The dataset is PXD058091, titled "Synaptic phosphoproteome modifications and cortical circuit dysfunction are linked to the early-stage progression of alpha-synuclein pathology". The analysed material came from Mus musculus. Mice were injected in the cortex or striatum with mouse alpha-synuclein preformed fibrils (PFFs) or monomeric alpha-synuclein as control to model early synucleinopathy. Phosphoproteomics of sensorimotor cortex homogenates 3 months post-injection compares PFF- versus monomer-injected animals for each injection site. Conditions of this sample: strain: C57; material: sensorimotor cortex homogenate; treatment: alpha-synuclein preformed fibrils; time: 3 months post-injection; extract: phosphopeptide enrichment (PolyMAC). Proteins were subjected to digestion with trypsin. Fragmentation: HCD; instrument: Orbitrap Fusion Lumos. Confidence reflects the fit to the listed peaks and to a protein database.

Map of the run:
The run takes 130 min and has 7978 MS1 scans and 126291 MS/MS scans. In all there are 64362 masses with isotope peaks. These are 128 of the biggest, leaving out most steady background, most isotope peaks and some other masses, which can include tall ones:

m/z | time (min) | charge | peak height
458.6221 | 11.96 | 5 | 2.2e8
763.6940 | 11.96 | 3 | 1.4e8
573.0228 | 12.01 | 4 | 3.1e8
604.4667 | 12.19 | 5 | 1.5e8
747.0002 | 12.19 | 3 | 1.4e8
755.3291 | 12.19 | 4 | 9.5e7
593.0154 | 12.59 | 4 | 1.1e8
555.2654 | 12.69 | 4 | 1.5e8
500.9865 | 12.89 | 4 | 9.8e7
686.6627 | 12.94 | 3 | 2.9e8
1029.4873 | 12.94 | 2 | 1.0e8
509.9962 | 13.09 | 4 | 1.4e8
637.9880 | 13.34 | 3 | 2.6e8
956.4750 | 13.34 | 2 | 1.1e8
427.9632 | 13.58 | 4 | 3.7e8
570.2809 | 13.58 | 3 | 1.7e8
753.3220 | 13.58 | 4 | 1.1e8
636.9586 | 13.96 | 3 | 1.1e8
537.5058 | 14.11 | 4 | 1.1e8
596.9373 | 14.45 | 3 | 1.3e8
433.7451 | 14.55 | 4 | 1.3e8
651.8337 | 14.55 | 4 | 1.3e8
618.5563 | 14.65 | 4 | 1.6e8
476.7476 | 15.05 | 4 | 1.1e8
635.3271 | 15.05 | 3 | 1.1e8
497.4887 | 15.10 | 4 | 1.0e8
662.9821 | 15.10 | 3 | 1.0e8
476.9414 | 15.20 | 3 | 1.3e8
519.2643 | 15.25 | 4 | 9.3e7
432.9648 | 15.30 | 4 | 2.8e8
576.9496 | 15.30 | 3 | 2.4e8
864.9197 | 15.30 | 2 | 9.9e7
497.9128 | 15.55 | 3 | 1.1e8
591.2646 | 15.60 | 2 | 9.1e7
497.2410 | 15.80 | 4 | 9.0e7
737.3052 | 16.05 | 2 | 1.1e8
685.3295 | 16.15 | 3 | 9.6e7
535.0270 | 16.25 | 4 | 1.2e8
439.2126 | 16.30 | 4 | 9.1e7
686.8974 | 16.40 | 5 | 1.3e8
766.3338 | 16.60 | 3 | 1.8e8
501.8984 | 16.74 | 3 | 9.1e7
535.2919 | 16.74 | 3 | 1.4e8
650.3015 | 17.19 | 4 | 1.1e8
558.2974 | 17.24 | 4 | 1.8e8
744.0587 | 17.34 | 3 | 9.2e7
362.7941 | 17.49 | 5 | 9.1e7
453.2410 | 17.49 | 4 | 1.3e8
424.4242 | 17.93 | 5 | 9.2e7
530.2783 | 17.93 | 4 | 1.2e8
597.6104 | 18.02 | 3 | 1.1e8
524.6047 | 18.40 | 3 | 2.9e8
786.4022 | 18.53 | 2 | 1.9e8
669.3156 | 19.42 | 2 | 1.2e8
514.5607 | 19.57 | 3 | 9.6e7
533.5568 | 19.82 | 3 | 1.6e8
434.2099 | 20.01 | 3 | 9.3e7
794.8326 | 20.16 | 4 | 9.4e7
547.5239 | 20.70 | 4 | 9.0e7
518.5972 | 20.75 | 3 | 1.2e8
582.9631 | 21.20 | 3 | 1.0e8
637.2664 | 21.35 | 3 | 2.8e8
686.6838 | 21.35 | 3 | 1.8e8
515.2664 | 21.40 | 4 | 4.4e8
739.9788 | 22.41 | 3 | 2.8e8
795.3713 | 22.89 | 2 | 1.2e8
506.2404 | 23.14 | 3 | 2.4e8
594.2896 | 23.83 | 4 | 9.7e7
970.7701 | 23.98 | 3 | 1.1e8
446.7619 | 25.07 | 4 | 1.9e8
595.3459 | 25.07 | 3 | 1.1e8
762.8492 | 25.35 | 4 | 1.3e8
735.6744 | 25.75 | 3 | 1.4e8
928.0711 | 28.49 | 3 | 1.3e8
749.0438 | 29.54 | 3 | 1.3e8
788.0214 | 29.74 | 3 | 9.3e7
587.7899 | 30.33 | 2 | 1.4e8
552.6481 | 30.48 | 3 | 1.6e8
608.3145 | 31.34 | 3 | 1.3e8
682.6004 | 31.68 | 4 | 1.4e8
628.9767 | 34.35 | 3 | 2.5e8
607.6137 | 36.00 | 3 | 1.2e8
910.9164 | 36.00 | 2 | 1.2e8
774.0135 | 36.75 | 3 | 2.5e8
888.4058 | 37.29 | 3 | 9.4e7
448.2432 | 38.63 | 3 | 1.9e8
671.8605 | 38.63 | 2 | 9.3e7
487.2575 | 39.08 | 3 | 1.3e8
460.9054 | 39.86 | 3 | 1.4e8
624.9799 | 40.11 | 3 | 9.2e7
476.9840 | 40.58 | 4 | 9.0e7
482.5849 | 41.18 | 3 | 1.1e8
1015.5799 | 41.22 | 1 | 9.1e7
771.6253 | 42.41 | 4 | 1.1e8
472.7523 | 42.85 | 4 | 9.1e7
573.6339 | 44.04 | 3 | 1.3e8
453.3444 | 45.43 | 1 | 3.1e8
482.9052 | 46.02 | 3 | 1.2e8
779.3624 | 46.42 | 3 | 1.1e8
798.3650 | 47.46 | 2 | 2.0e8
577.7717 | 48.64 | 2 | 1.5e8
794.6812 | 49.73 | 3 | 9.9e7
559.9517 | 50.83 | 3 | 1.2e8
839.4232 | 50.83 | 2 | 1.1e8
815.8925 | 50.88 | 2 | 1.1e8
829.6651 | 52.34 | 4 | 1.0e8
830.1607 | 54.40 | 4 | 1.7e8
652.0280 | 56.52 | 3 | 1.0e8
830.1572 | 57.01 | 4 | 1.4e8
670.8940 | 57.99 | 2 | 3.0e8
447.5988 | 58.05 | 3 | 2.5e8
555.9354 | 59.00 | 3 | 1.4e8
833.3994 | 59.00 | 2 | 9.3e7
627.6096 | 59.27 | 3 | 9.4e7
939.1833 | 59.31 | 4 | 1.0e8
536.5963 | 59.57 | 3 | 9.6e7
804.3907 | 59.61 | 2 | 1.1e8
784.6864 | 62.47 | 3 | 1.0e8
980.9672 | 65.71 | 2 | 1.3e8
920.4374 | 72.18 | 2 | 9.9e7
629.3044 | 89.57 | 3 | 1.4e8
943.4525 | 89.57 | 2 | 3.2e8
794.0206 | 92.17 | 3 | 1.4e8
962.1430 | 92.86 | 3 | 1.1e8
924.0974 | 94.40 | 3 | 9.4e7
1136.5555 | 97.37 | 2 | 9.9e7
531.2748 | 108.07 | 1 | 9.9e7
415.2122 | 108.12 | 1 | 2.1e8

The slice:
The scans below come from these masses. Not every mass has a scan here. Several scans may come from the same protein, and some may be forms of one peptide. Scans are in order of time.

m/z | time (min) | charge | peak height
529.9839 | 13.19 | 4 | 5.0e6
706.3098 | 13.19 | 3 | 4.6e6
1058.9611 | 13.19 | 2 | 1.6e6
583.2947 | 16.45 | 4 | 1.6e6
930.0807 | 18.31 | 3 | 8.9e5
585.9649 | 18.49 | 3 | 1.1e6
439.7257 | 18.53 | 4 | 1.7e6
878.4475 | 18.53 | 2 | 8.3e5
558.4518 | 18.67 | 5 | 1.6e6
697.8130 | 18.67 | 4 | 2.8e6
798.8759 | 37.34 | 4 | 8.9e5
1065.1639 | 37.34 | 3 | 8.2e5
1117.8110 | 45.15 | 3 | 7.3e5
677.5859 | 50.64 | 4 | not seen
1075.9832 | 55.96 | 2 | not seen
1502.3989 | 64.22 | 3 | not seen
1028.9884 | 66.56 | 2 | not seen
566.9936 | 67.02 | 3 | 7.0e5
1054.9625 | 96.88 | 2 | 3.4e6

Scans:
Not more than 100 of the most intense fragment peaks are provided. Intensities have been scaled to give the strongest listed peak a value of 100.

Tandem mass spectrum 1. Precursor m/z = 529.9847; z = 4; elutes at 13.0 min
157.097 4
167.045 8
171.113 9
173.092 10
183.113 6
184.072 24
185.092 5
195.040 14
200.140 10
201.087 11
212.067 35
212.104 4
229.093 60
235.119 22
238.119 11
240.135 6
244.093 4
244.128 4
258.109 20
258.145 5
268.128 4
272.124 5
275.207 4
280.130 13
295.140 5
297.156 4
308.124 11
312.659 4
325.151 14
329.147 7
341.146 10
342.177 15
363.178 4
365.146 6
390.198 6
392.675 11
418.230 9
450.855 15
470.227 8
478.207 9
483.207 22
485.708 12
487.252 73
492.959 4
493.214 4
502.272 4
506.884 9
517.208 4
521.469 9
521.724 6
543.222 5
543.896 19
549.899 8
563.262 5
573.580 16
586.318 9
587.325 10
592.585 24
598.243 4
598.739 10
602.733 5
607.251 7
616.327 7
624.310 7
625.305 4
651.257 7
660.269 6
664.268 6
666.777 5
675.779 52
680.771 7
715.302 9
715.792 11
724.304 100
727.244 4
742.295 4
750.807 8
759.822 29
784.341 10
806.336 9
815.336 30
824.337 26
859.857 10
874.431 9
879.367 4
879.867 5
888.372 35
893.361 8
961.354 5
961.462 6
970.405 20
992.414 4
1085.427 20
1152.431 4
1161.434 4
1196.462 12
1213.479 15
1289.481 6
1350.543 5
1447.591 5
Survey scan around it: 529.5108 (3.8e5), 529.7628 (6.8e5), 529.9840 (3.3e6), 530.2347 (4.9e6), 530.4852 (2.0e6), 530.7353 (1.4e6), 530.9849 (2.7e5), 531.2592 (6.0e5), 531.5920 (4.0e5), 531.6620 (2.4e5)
Rank 1: NNLGAEAPHQN(+0.98)GEC(+57.02)HPNEK 0.99
Annotation: 724.304 [y12 2+] | 487.252 [y4] | 229.093 [b2] | 675.779 [y11 2+] | 888.372 [y16 2+] | 212.067 [b2-NH3] | 815.336 [y14-H2O 2+] | 759.822 [y13 2+] | 824.337 [y14 2+] | 592.585 [y16 3+] | 483.207 [y12 3+] | 235.119 [internal PH] | 258.109 [internal GAE] | 1085.427 [y9] | 970.405 [y8] | 573.580 [y15 3+] | 450.855 [y11 3+] | 342.177 [b3] | 1213.479 [y10] | 325.151 [b3-NH3] | 1196.462 [y10-NH3] | 485.708 [y8 2+] | 201.087 [internal AE] | 392.675 [y6 2+] | 715.792 [y12-NH3 2+] | 784.341 [y6] | 859.857 [y15 2+] | 341.146 [internal PNE] | 173.092 [internal AE-CO] | 598.739 [y10-NH3 2+] | 171.113 [internal LG] | 478.207 [internal PHQN(+0.98)] | 715.302 [y12-H2O 2+] | 506.884 [y13 3+] | 549.899 [y14 3+] | 750.807 [y13-H2O 2+] | 607.251 [y10 2+] | 329.147 [internal GAEA] | 624.310 [y5] | 390.198 [y3] | 664.268 [internal PHQN(+0.98)GE] | 258.145 [y2-H2O] | 1350.543 [y11] | 879.867 [y16-NH3 2+] | 666.777 [y11-H2O 2+] | 1447.591 [y12] | 272.124 [internal AEA] | 543.222 [y9 2+] | 312.659 [y5 2+] | 598.243 [y10-H2O 2+] | 363.178 [internal PHQ] | 244.093 [internal QN(+0.98)] | 212.104 [internal PN] | 879.367 [y16-H2O 2+] | 244.128 [y4 2+]

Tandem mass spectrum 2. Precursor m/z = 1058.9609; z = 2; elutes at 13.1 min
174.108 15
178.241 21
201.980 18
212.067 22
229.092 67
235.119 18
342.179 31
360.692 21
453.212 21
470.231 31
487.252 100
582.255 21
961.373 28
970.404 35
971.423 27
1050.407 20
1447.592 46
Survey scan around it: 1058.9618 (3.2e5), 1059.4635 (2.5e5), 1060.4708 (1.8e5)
Same neutral mass as scan 1, in a different charge state and at about the same time. Recurring here: scan 1's b2, b3, y4, y8 and y12.
Rank 1: NNLGAEAPHQN(+0.98)GEC(+57.02)HPNEK 0.90
Annotation: 487.252 [y4] | 229.092 [b2] | 1447.592 [y12] | 970.404 [y8] | 342.179 [b3] | 470.231 [b5] | 212.067 [b2-NH3] | 582.255 [b6-NH3] | 453.212 [b5-NH3] | 235.119 [internal PH]

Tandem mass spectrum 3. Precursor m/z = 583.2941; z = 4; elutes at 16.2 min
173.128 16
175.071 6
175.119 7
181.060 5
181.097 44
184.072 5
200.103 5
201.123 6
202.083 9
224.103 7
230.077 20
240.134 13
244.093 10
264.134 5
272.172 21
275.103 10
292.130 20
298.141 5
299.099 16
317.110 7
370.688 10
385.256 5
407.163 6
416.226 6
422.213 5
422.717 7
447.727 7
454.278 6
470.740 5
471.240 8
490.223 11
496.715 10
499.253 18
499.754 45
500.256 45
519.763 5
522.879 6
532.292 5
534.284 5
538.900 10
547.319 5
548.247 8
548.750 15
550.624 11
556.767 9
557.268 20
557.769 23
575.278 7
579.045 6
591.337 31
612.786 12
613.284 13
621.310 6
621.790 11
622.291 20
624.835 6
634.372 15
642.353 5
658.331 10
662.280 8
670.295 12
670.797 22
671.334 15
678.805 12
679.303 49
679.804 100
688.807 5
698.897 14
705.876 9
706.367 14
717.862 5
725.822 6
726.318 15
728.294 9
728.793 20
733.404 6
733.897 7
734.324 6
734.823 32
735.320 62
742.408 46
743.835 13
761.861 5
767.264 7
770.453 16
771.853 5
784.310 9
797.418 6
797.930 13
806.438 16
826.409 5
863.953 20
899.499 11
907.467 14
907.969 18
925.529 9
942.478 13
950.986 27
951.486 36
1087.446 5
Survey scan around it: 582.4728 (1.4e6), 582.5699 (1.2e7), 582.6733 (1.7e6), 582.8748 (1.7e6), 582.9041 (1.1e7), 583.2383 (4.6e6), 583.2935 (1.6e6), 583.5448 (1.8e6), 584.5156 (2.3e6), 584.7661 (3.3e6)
Rank 1: NDSLSSDQSESVRPPPPRPHK 0.99
Annotation: 742.408 [y13 2+] | 951.486 [y17 2+ isotope] | 950.986 [y17 2+] | 863.953 [y15 2+] | 230.077 [b2] | 907.969 [y16 2+ isotope] | 806.438 [y14 2+] | 299.099 [b3-H2O] | 634.372 [y5] | 907.467 [y16 2+] | 698.897 [y12 2+] | 942.478 [y17-NH3 2+] | 797.930 [y14-NH3 2+] | 202.083 [a2] | 925.529 [y8] | 317.110 [b3] | 733.897 [y13-NH3 2+] | 733.404 [y13-H2O 2+]

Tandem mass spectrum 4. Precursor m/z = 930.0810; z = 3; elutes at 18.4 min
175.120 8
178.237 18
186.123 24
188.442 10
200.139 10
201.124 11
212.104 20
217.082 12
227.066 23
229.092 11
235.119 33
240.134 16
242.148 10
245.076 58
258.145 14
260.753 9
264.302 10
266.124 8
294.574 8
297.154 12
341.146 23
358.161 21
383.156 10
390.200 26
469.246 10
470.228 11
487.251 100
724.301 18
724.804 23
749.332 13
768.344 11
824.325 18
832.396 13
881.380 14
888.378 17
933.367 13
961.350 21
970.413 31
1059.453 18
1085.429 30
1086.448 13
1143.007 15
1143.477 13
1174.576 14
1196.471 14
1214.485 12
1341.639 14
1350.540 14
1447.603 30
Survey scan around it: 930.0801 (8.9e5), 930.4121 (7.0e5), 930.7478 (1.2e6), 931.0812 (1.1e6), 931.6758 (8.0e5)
Compared with scan 1, this peptide measures about 671.31 Da heavier. The peaks in common include scan 1's y3, y4, y8, y9, y11, y12, y12 2+ and y16 2+.
Rank 1: EDLEGKNNLGAEAPHQN(+0.98)GEC(+57.02)HPNEK 0.90
Annotation: 487.251 [y4] | 245.076 [b2] | 235.119 [internal PH] | 970.413 [y8] | 1085.429 [y9] | 1447.603 [y12] | 390.200 [y3] | 186.123 [internal GK] | 341.146 [internal PNE] | 724.804 [y12 2+ isotope] | 227.066 [b2-H2O] | 358.161 [b3] | 212.104 [internal PN] | 724.301 [y12 2+] | 888.378 [y16 2+] | 1143.007 [y21-NH3 2+] | 258.145 [y2-H2O] | 1196.471 [y10-NH3] | 1341.639 [b13] | 1350.540 [y11] | 217.082 [a2] | 229.092 [internal NN] | 470.228 [y4-NH3] | 768.344 [b7-H2O] | 469.246 [y4-H2O] | 242.148 [internal LGA] | 266.124 [internal HQ]

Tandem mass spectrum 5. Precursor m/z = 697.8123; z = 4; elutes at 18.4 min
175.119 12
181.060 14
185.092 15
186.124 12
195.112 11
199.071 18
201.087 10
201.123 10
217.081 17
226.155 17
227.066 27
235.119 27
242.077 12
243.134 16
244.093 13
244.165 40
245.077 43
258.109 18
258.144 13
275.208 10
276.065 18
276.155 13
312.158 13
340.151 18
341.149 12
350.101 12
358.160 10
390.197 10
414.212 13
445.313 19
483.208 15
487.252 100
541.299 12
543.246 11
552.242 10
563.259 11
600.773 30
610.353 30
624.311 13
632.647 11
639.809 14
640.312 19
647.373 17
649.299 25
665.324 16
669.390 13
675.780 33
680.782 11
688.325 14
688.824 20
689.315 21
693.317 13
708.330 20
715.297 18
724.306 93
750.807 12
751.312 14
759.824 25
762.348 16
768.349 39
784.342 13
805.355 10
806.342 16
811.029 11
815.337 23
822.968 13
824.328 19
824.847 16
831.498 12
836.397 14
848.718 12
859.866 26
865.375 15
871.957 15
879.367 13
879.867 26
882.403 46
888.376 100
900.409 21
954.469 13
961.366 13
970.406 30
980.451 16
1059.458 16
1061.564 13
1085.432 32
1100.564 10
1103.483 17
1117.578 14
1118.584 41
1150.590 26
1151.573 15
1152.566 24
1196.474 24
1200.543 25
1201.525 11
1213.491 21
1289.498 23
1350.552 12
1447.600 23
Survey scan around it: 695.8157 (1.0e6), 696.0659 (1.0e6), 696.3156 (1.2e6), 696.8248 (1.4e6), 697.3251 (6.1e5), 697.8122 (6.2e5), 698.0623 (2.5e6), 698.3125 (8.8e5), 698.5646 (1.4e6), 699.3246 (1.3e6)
The same neutral mass as scan 4, at another charge and at about the same time. The peaks in common include scan 4's y3, y4, y8, y9, y11, y12, y12 2+ and y16 2+.
Rank 1: EDLEGKNNLGAEAPHQN(+0.98)GEC(+57.02)HPNEK 0.99
Annotation: 487.252 [y4] | 888.376 [y16 2+] | 724.306 [y12 2+] | 882.403 [b8-H2O] | 245.077 [b2] | 768.349 [b7-H2O] | 675.780 [y11 2+] | 1085.432 [y9] | 970.406 [y8] | 227.066 [b2-H2O] | 235.119 [internal PH] | 859.866 [y15 2+] | 879.867 [y16-NH3 2+] | 759.824 [y13 2+] | 1196.474 [y10-NH3] | 1447.600 [y12] | 815.337 [y14-H2O 2+] | 1213.491 [y10] | 900.409 [b8] | 715.297 [y12-H2O 2+] | 340.151 [b3-H2O] | 258.109 [internal GAE] | 217.081 [a2] | 243.134 [internal LE] | 483.208 [y12 3+] | 751.312 [y13-NH3 2+] | 414.212 [internal GKNN] | 276.155 [y2] | 879.367 [y16-H2O 2+] | 244.093 [internal QN(+0.98)] | 258.144 [y2-H2O] | 624.311 [y5] | 784.342 [y6] | 341.149 [internal PNE] | 848.718 [y23 3+] | 186.124 [internal GK] | 1350.552 [y11] | 811.029 [y22 3+] | 390.197 [y3] | 201.087 [internal AE] | 358.160 [b3]

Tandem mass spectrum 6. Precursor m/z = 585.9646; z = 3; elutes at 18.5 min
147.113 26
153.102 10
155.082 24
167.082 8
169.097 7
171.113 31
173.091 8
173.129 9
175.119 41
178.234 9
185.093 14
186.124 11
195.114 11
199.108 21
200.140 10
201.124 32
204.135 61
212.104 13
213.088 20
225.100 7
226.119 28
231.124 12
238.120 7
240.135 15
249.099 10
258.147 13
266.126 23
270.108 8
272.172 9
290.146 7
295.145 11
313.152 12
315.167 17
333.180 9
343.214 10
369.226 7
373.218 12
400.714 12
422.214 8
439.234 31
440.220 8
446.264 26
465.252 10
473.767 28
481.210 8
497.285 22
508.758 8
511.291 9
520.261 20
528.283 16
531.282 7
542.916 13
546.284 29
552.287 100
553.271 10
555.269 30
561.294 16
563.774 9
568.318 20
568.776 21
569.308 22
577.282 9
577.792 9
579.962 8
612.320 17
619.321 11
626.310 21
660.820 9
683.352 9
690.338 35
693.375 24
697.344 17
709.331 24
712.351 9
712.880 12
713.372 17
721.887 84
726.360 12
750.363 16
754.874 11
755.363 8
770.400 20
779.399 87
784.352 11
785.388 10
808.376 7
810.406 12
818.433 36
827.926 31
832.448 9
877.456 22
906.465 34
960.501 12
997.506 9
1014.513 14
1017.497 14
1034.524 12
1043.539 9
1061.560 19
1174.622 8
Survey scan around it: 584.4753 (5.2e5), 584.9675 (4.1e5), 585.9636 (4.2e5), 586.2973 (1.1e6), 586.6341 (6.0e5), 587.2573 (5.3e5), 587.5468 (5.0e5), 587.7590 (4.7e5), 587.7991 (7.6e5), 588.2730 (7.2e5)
Rank 1: TPN(+0.98)GPNIDKKEDLEGK 0.98
Annotation: 552.287 [y15 3+] | 779.399 [y14 2+] | 721.887 [y13 2+] | 204.135 [y2] | 818.433 [y7] | 690.338 [y6] | 171.113 [a2] | 827.926 [y15 2+] | 473.767 [y8 2+] | 147.113 [y1] | 446.264 [y4] | 693.375 [y12 2+] | 199.108 [b2] | 770.400 [y14-H2O 2+] | 568.318 [internal PNIDK] | 1061.560 [y9] | 315.167 [y3-H2O] | 713.372 [y13-NH3 2+] | 561.294 [y5] | 400.714 [y7-H2O 2+] | 712.880 [y13-H2O 2+] | 186.124 [y2-H2O] | 465.252 [y8-NH3 2+] | 333.180 [y3] | 1043.539 [y9-H2O] | 440.220 [internal PNID] | 579.962 [parent-H2O 3+] | 481.210 [internal PN(+0.98)GPN] | 531.282 [y9 2+]

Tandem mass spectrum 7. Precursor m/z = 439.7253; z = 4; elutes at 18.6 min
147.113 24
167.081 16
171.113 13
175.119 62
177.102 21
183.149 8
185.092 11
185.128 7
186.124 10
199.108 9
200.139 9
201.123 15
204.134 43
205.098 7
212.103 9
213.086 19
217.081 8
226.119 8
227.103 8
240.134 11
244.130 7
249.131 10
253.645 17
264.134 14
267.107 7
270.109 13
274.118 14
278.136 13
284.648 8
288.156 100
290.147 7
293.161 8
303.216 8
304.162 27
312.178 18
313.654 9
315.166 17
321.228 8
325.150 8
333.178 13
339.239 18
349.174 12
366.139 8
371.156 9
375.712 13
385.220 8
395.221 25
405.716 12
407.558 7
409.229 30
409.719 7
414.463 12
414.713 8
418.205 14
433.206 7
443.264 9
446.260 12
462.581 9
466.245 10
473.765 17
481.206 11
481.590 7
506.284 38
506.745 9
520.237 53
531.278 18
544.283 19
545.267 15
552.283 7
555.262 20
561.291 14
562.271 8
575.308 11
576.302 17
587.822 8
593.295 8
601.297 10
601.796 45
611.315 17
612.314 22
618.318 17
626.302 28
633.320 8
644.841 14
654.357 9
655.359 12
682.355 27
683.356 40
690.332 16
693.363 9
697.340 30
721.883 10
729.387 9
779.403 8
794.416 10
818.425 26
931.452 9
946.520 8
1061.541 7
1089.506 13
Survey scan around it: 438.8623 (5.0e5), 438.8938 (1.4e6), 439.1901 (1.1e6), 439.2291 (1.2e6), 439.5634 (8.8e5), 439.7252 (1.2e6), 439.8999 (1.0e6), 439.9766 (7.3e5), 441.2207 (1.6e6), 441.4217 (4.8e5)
The same neutral mass as scan 6, in a different charge state and at about the same time. The peaks in common include that scan's y7, y8 2+, y9, y9 2+, y12 2+, y13 2+, y14 2+ and y15 3+.
Rank 1: TPN(+0.98)GPNIDKKEDLEGK 0.98
Annotation: 204.134 [y2] | 818.425 [y7] | 147.113 [y1] | 531.278 [y9 2+] | 473.765 [y8 2+] | 315.166 [y3-H2O] | 690.332 [y6] | 561.291 [y5] | 644.841 [y11 2+] | 270.109 [internal PN(+0.98)G] | 333.178 [y3] | 171.113 [a2] | 414.463 [y15 4+] | 446.260 [y4] | 481.206 [internal PN(+0.98)GPN] | 186.124 [y2-H2O] | 721.883 [y13 2+] | 371.156 [b4] | 693.363 [y12 2+] | 199.108 [b2] | 462.581 [y12 3+] | 414.713 [y15 4+ isotope] | 946.520 [y8] | 587.822 [y10 2+] | 779.403 [y14 2+] | 1061.541 [y9] | 552.283 [y15 3+] | 481.590 [y13 3+] | 409.719 [y7 2+]

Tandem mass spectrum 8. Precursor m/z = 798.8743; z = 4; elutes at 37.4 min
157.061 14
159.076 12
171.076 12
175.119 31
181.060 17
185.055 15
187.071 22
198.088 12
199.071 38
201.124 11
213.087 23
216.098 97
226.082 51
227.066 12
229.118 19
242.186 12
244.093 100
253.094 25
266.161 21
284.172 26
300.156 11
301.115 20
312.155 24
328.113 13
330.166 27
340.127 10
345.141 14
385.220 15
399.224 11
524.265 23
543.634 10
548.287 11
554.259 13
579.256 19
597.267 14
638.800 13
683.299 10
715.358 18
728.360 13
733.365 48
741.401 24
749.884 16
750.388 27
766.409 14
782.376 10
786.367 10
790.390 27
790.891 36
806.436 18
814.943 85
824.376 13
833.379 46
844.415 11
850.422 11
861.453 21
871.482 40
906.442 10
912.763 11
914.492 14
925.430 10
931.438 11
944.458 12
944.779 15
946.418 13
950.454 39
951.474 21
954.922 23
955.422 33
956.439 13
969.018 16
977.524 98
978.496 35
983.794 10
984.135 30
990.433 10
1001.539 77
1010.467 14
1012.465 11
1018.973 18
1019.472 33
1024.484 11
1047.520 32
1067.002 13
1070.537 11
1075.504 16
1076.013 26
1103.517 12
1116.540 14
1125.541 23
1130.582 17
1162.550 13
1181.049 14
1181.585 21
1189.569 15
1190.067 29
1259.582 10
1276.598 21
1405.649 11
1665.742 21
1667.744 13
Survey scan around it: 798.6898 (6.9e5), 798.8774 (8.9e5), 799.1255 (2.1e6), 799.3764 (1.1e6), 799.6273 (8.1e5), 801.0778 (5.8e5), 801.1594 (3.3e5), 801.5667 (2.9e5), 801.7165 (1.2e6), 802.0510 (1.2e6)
Rank 1: NETGGGEGIEVLKNEPYENDGEKGQYTHK 0.99
Annotation: 244.093 [b2] | 216.098 [a2] | 226.082 [b2-H2O] | 733.365 [y6] | 833.379 [y14 2+] | 955.422 [y16 2+ isotope] | 1019.472 [y17 2+ isotope] | 1047.520 [y9] | 984.135 [y27 3+ isotope] | 1190.067 [y20 2+ isotope] | 330.166 [y5-NH3 2+] | 284.172 [y2] | 1076.013 [y18 2+ isotope] | 524.265 [y9 2+] | 954.922 [y16 2+] | 266.161 [y2-H2O] | 1276.598 [y11] | 861.453 [y7] | 1665.742 [y14] | 301.115 [internal GGGE] | 1018.973 [y17 2+] | 715.358 [y6-H2O] | 1075.504 [y18 2+] | 1189.569 [y20 2+] | 385.220 [y3] | 1010.467 [y17-NH3 2+] | 1116.540 [y19-NH3 2+] | 345.141 [b3] | 1181.049 [y20-NH3 2+] | 328.113 [b3-NH3] | 824.376 [y14-H2O 2+] | 1162.550 [y10] | 1067.002 [y18-NH3 2+] | 946.418 [y16-NH3 2+] | 638.800 [y11 2+] | 227.066 [b2-NH3] | 548.287 [y4] | 1405.649 [y12] | 399.224 [internal GIEV] | 300.156 [internal EGI] | 983.794 [y27 3+] | 1259.582 [y11-NH3]

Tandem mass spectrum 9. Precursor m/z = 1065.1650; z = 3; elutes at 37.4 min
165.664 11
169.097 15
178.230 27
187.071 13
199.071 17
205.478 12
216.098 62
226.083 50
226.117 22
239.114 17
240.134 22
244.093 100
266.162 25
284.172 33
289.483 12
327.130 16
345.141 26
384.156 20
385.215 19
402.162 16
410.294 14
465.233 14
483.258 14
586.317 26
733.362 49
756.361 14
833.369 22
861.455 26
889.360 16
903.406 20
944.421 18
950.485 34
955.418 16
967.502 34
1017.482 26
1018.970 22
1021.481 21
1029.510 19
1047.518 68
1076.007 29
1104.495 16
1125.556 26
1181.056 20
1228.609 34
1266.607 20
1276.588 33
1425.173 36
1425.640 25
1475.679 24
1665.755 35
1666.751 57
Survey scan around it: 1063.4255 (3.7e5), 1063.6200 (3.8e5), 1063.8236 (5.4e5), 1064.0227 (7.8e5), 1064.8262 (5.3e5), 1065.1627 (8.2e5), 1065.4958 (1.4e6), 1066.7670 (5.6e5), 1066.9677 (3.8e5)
Rank 1: NETGGGEGIEVLKNEPYENDGEKGQYTHK isolated at M+1 0.45 or NETGGGEGIEVLKN(+0.98)EPYENDGEKGQYTHK 0.35
Either deamidation, or the instrument picked a heavier isotope.
Annotation for the leading candidate: 244.093 [b2] | 1047.518 [y9] | 216.098 [a2] | 1666.751 [y14 isotope] | 226.083 [b2-H2O] | 733.362 [y6] | 1665.755 [y14] | 284.172 [y2] | 1276.588 [y11] | 345.141 [b3] | 861.455 [y7] | 266.162 [y2-H2O] | 1018.970 [y17 2+] | 833.369 [y14 2+] | 1181.056 [y20-NH3 2+] | 384.156 [b4-H2O] | 385.215 [y3] | 1029.510 [y9-H2O] | 239.114 [internal TH] | 327.130 [b3-H2O] | 402.162 [b4] | 187.071 [internal GE]

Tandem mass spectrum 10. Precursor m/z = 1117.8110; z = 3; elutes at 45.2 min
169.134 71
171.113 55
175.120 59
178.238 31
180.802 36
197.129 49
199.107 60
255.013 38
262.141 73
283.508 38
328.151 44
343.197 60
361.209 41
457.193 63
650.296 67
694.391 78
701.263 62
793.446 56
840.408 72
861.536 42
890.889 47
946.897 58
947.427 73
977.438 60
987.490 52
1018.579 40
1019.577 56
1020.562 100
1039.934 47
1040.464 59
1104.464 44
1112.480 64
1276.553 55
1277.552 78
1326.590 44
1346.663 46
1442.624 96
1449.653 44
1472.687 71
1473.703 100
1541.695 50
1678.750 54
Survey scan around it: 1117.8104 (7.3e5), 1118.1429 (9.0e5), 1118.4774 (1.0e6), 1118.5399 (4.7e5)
Rank 1: VPTEEEDGSSLEADMEC(+57.02)PNQRPTESSDVDK 0.90
Annotation: 1473.703 [y13 isotope] | 262.141 [y2] | 169.134 [a2] | 1472.687 [y13] | 650.296 [y6] | 457.193 [internal PTEE] | 701.263 [internal PTEEED] | 343.197 [y3-H2O] | 977.438 [y9] | 946.897 [y16 2+] | 1276.553 [y23 2+] | 197.129 [b2] | 1039.934 [y18 2+] | 1326.590 [b13-H2O] | 1104.464 [y19 2+] | 328.151 [internal PTE] | 361.209 [y3]

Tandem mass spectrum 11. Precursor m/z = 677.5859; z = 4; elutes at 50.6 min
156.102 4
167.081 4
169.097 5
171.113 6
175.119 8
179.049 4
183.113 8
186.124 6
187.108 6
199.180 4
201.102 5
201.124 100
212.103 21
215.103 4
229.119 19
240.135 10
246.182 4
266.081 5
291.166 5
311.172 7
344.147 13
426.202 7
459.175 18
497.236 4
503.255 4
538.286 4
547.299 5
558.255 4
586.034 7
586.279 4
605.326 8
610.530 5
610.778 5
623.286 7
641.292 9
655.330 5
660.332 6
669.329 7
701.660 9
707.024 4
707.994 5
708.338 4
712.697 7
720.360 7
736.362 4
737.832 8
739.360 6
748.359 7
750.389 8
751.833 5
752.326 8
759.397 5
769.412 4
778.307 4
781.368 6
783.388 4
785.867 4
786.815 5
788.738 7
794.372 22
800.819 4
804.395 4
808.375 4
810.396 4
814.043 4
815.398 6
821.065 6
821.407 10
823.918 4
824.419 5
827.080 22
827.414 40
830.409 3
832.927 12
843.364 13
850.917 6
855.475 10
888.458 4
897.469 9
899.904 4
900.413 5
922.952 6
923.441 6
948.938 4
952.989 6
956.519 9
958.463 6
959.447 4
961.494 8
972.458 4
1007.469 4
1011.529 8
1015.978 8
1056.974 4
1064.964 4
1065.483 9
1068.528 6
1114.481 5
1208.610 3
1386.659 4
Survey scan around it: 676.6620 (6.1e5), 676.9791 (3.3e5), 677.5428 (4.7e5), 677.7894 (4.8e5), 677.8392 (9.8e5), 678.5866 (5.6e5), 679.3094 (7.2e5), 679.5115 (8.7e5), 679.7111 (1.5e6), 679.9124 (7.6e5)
Rank 1: DLDDLDVEKGNALTDHTSANHSLVK 0.99
Annotation: 201.124 [a2] | 827.414 [y23 3+ isotope] | 827.080 [y23 3+] | 229.119 [b2] | 459.175 [b4] | 344.147 [b3] | 832.927 [y16 2+] | 855.475 [y8] | 956.519 [y9] | 961.494 [y18 2+] | 750.389 [y21 3+] | 788.738 [y22 3+] | 712.697 [y20 3+] | 952.989 [y18-NH3 2+] | 1068.528 [y20 2+] | 547.299 [y10 2+] | 655.330 [y12 2+] | 824.419 [y16-NH3 2+] | 246.182 [y2] | 823.918 [y16-H2O 2+] | 538.286 [y10-H2O 2+] | 888.458 [y17-NH3 2+] | 1208.610 [y11]

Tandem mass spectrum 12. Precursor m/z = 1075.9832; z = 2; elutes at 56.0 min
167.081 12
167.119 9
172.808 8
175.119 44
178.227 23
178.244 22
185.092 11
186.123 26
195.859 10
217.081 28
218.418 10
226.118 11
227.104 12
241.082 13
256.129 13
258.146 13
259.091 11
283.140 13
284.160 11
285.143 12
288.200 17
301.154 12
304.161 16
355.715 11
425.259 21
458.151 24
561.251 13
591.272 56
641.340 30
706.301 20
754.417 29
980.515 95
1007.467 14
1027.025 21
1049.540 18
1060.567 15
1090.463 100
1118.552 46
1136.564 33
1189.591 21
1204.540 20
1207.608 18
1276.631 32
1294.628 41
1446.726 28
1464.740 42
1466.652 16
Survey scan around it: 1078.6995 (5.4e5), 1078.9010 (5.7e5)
Rank 1: SEDSGIGLSASS(+79.97)PELSEHLR 0.98
Annotation: 980.515 [y8] | 175.119 [y1] | 1464.740 [y14-H3PO4] | 1294.628 [y12-H3PO4] | 1136.564 [y10-H3PO4] | 641.340 [y5] | 754.417 [y6] | 217.081 [b2] | 458.151 [b5-H2O] | 425.259 [y3] | 1207.608 [y11-H3PO4] | 1049.540 [y9-H3PO4] | 288.200 [y2] | 258.146 [internal SGI]

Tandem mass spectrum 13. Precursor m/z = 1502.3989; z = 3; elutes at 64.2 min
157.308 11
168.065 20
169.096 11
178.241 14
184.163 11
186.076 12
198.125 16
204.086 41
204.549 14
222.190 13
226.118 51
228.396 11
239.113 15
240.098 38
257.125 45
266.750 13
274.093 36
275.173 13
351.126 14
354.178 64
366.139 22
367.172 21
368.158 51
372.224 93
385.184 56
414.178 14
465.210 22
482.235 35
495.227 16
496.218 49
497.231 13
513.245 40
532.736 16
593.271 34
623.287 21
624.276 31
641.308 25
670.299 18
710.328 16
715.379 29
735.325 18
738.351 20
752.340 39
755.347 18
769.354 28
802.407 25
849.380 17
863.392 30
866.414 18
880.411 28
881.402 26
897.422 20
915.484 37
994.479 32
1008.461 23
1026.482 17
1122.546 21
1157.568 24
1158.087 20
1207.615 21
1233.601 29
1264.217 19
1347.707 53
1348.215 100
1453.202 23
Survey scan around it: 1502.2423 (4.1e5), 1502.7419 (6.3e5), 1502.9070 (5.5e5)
Rank 1: QQQQQQQQQQQQQQTSQVQVPQLQSQAQS(+79.97)PAQIKAVS(+79.97)K isolated at M+1 0.30 or QQQQQQQQQQQQQQTSQVQVPQLQS(+79.97)QAQS(+79.97)PAQIKAVSK isolated at M+1 0.15
Same sequence; the site is what is uncertain.
Annotation for the leading candidate: 385.184 [b3] | 368.158 [b3-NH3] | 496.218 [b4-NH3] | 257.125 [b2] | 513.245 [b4] | 752.340 [b6-NH3] | 240.098 [b2-NH3] | 624.276 [b5-NH3] | 769.354 [b6] | 641.308 [b5] | 1008.461 [b8-NH3] | 623.287 [b5-H2O] | 367.172 [b3-H2O] | 897.422 [b7] | 1026.482 [y18-NH3 2+] | 495.227 [b4-H2O] | 239.113 [b2-H2O]

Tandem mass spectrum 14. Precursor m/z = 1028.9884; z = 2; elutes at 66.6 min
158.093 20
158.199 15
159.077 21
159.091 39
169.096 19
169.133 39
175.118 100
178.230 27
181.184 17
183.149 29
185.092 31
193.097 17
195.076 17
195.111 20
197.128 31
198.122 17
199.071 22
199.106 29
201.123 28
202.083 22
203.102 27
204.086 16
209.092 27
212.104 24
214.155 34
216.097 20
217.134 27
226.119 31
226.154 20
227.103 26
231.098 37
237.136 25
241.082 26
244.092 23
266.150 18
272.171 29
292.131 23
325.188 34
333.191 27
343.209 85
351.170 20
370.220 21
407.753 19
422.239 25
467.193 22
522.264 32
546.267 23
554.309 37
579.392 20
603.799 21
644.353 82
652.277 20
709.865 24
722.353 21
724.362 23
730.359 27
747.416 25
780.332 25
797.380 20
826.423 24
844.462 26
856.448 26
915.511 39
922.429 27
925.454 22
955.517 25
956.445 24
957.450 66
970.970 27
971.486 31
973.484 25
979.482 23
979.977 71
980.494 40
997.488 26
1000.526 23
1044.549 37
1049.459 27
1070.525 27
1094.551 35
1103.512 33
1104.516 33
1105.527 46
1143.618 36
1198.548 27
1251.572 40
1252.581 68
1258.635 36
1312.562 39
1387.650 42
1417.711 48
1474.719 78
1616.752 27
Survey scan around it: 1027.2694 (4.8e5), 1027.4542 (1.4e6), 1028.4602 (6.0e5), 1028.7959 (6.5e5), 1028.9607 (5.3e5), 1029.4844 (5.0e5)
Rank 1: KS(+79.97)STVSEDVEATVPMLQR 0.45 or KSS(+79.97)TVSEDVEATVPMLQR 0.35 or KSST(+79.97)VSEDVEATVPMLQR 0.20
Same sequence; the site is what is uncertain.
Annotation for the leading candidate: 175.118 [y1] | 644.353 [y5] | 1474.719 [y13] | 915.511 [y8] | 1044.549 [y9] | 1143.618 [y10] | 1258.635 [y11] | 844.462 [y7] | 158.093 [y1-NH3] | 198.122 [b2-H3PO4]

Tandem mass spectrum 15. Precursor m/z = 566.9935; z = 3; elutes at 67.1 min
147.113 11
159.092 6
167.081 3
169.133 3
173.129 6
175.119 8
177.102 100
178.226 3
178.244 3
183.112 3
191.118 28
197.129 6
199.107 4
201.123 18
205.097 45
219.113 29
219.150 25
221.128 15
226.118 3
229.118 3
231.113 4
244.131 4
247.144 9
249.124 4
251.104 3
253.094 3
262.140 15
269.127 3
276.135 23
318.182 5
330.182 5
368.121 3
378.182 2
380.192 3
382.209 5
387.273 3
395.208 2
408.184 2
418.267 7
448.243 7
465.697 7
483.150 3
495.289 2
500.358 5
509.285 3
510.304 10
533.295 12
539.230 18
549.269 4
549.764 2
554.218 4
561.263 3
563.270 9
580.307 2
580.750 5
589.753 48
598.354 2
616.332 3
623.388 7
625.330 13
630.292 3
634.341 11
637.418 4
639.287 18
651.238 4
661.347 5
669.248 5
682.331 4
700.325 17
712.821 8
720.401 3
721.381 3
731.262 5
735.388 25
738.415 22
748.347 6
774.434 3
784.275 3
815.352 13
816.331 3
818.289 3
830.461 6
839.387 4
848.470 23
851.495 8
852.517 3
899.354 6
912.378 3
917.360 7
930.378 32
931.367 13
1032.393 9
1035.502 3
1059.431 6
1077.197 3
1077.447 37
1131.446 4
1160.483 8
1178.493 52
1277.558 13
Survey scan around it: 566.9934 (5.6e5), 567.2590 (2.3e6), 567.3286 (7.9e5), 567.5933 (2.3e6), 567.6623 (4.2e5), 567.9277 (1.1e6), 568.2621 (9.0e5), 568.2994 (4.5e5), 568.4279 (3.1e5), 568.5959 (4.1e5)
Rank 1: DIKPGNLLLTTN(+0.98)GTLK 0.98
Annotation: 735.388 [y7] | 848.470 [y8] | 738.415 [b7] | 201.123 [a2] | 625.330 [b6] | 533.295 [y5] | 147.113 [y1] | 634.341 [y6] | 247.144 [b5-H2O 2+] | 851.495 [b8] | 418.267 [y4] | 830.461 [y8-H2O] | 229.118 [b2] | 616.332 [y6-H2O]

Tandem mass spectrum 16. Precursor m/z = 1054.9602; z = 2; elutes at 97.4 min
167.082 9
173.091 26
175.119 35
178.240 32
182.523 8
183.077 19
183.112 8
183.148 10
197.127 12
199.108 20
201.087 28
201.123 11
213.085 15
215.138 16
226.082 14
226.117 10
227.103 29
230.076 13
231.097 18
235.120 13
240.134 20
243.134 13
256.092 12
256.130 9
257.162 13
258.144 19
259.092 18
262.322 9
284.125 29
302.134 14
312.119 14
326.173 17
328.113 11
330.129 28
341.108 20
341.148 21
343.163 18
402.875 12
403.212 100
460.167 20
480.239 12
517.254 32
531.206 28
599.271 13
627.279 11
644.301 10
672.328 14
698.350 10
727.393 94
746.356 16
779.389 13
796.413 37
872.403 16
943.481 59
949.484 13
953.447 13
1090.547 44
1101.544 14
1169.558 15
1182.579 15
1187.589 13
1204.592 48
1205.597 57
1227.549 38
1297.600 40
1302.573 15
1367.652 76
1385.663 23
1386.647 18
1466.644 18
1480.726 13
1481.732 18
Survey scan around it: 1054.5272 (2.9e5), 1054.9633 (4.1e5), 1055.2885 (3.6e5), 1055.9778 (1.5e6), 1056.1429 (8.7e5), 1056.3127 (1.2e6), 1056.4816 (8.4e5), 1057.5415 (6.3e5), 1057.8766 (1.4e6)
Rank 1: ATENDIYNFFS(+79.97)PLNPMR 0.99
Annotation: 403.212 [y3] | 727.393 [y6] | 1367.652 [y11-H3PO4] | 943.481 [y8-H3PO4] | 1205.597 [y10-H3PO4 isotope] | 1204.592 [y10-H3PO4] | 1090.547 [y9-H3PO4] | 796.413 [y7-H3PO4] | 175.119 [y1] | 517.254 [y4] | 284.125 [b3-H2O] | 531.206 [b5] | 173.091 [b2] | 460.167 [internal TEND] | 231.097 [internal TE] | 1481.732 [y12-H3PO4 isotope] | 343.163 [internal NDI] | 1302.573 [y10] | 213.085 [internal TE-H2O] | 302.134 [b3] | 1480.726 [y12-H3PO4] | 230.076 [internal ND]

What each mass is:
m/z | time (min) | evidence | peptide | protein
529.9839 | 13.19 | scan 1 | NNLGAEAPHQN(+0.98)GEC(+57.02)HPNEK | Hsph1
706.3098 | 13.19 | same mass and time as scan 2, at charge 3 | NNLGAEAPHQN(+0.98)GEC(+57.02)HPNEK | Hsph1
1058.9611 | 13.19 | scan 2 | NNLGAEAPHQN(+0.98)GEC(+57.02)HPNEK | Hsph1
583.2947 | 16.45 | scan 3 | NDSLSSDQSESVRPPPPRPHK | Rims2
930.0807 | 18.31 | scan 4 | EDLEGKNNLGAEAPHQN(+0.98)GEC(+57.02)HPNEK | Hsph1
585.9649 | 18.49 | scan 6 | TPN(+0.98)GPNIDKKEDLEGK | Hsph1
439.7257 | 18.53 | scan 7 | TPN(+0.98)GPNIDKKEDLEGK | Hsph1
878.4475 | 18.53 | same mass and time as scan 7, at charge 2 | TPN(+0.98)GPNIDKKEDLEGK | Hsph1
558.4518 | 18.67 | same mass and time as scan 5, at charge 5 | EDLEGKNNLGAEAPHQN(+0.98)GEC(+57.02)HPNEK | Hsph1
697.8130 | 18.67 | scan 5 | EDLEGKNNLGAEAPHQN(+0.98)GEC(+57.02)HPNEK | Hsph1
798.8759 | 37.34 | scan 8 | NETGGGEGIEVLKNEPYENDGEKGQYTHK | Pitpnb
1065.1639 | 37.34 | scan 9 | NETGGGEGIEVLKNEPYENDGEKGQYTHK isolated at M+1 (only a guess) | Pitpnb, if the peptide is right
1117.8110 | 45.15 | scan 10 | VPTEEEDGSSLEADMEC(+57.02)PNQRPTESSDVDK | Hsph1
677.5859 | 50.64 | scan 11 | DLDDLDVEKGNALTDHTSANHSLVK | Kcnh1
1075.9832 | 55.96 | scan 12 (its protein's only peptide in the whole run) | SEDSGIGLSASS(+79.97)PELSEHLR | Dop1b (rests on one peptide)
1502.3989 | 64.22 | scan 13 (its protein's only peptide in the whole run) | QQQQQQQQQQQQQQTSQVQVPQLQSQAQS(+79.97)PAQIKAVS(+79.97)K isolated at M+1 (only a guess) | Ep400, if the peptide is right (rests on one peptide)
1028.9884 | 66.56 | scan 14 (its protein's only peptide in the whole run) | KS(+79.97)STVSEDVEATVPMLQR (site uncertain) | Lrrc8a (rests on one peptide)
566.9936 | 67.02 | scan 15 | DIKPGNLLLTTN(+0.98)GTLK | Stk11
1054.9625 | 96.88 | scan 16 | ATENDIYNFFS(+79.97)PLNPMR | Hnrnph2

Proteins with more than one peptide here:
- Scans 1, 2, 4, 5, 6, 7 and 10: 4 peptides of Heat shock protein 105 kDa (Hsph1, Q61699). These scans cover residues 501-530 and 816-850 of its 858 residues.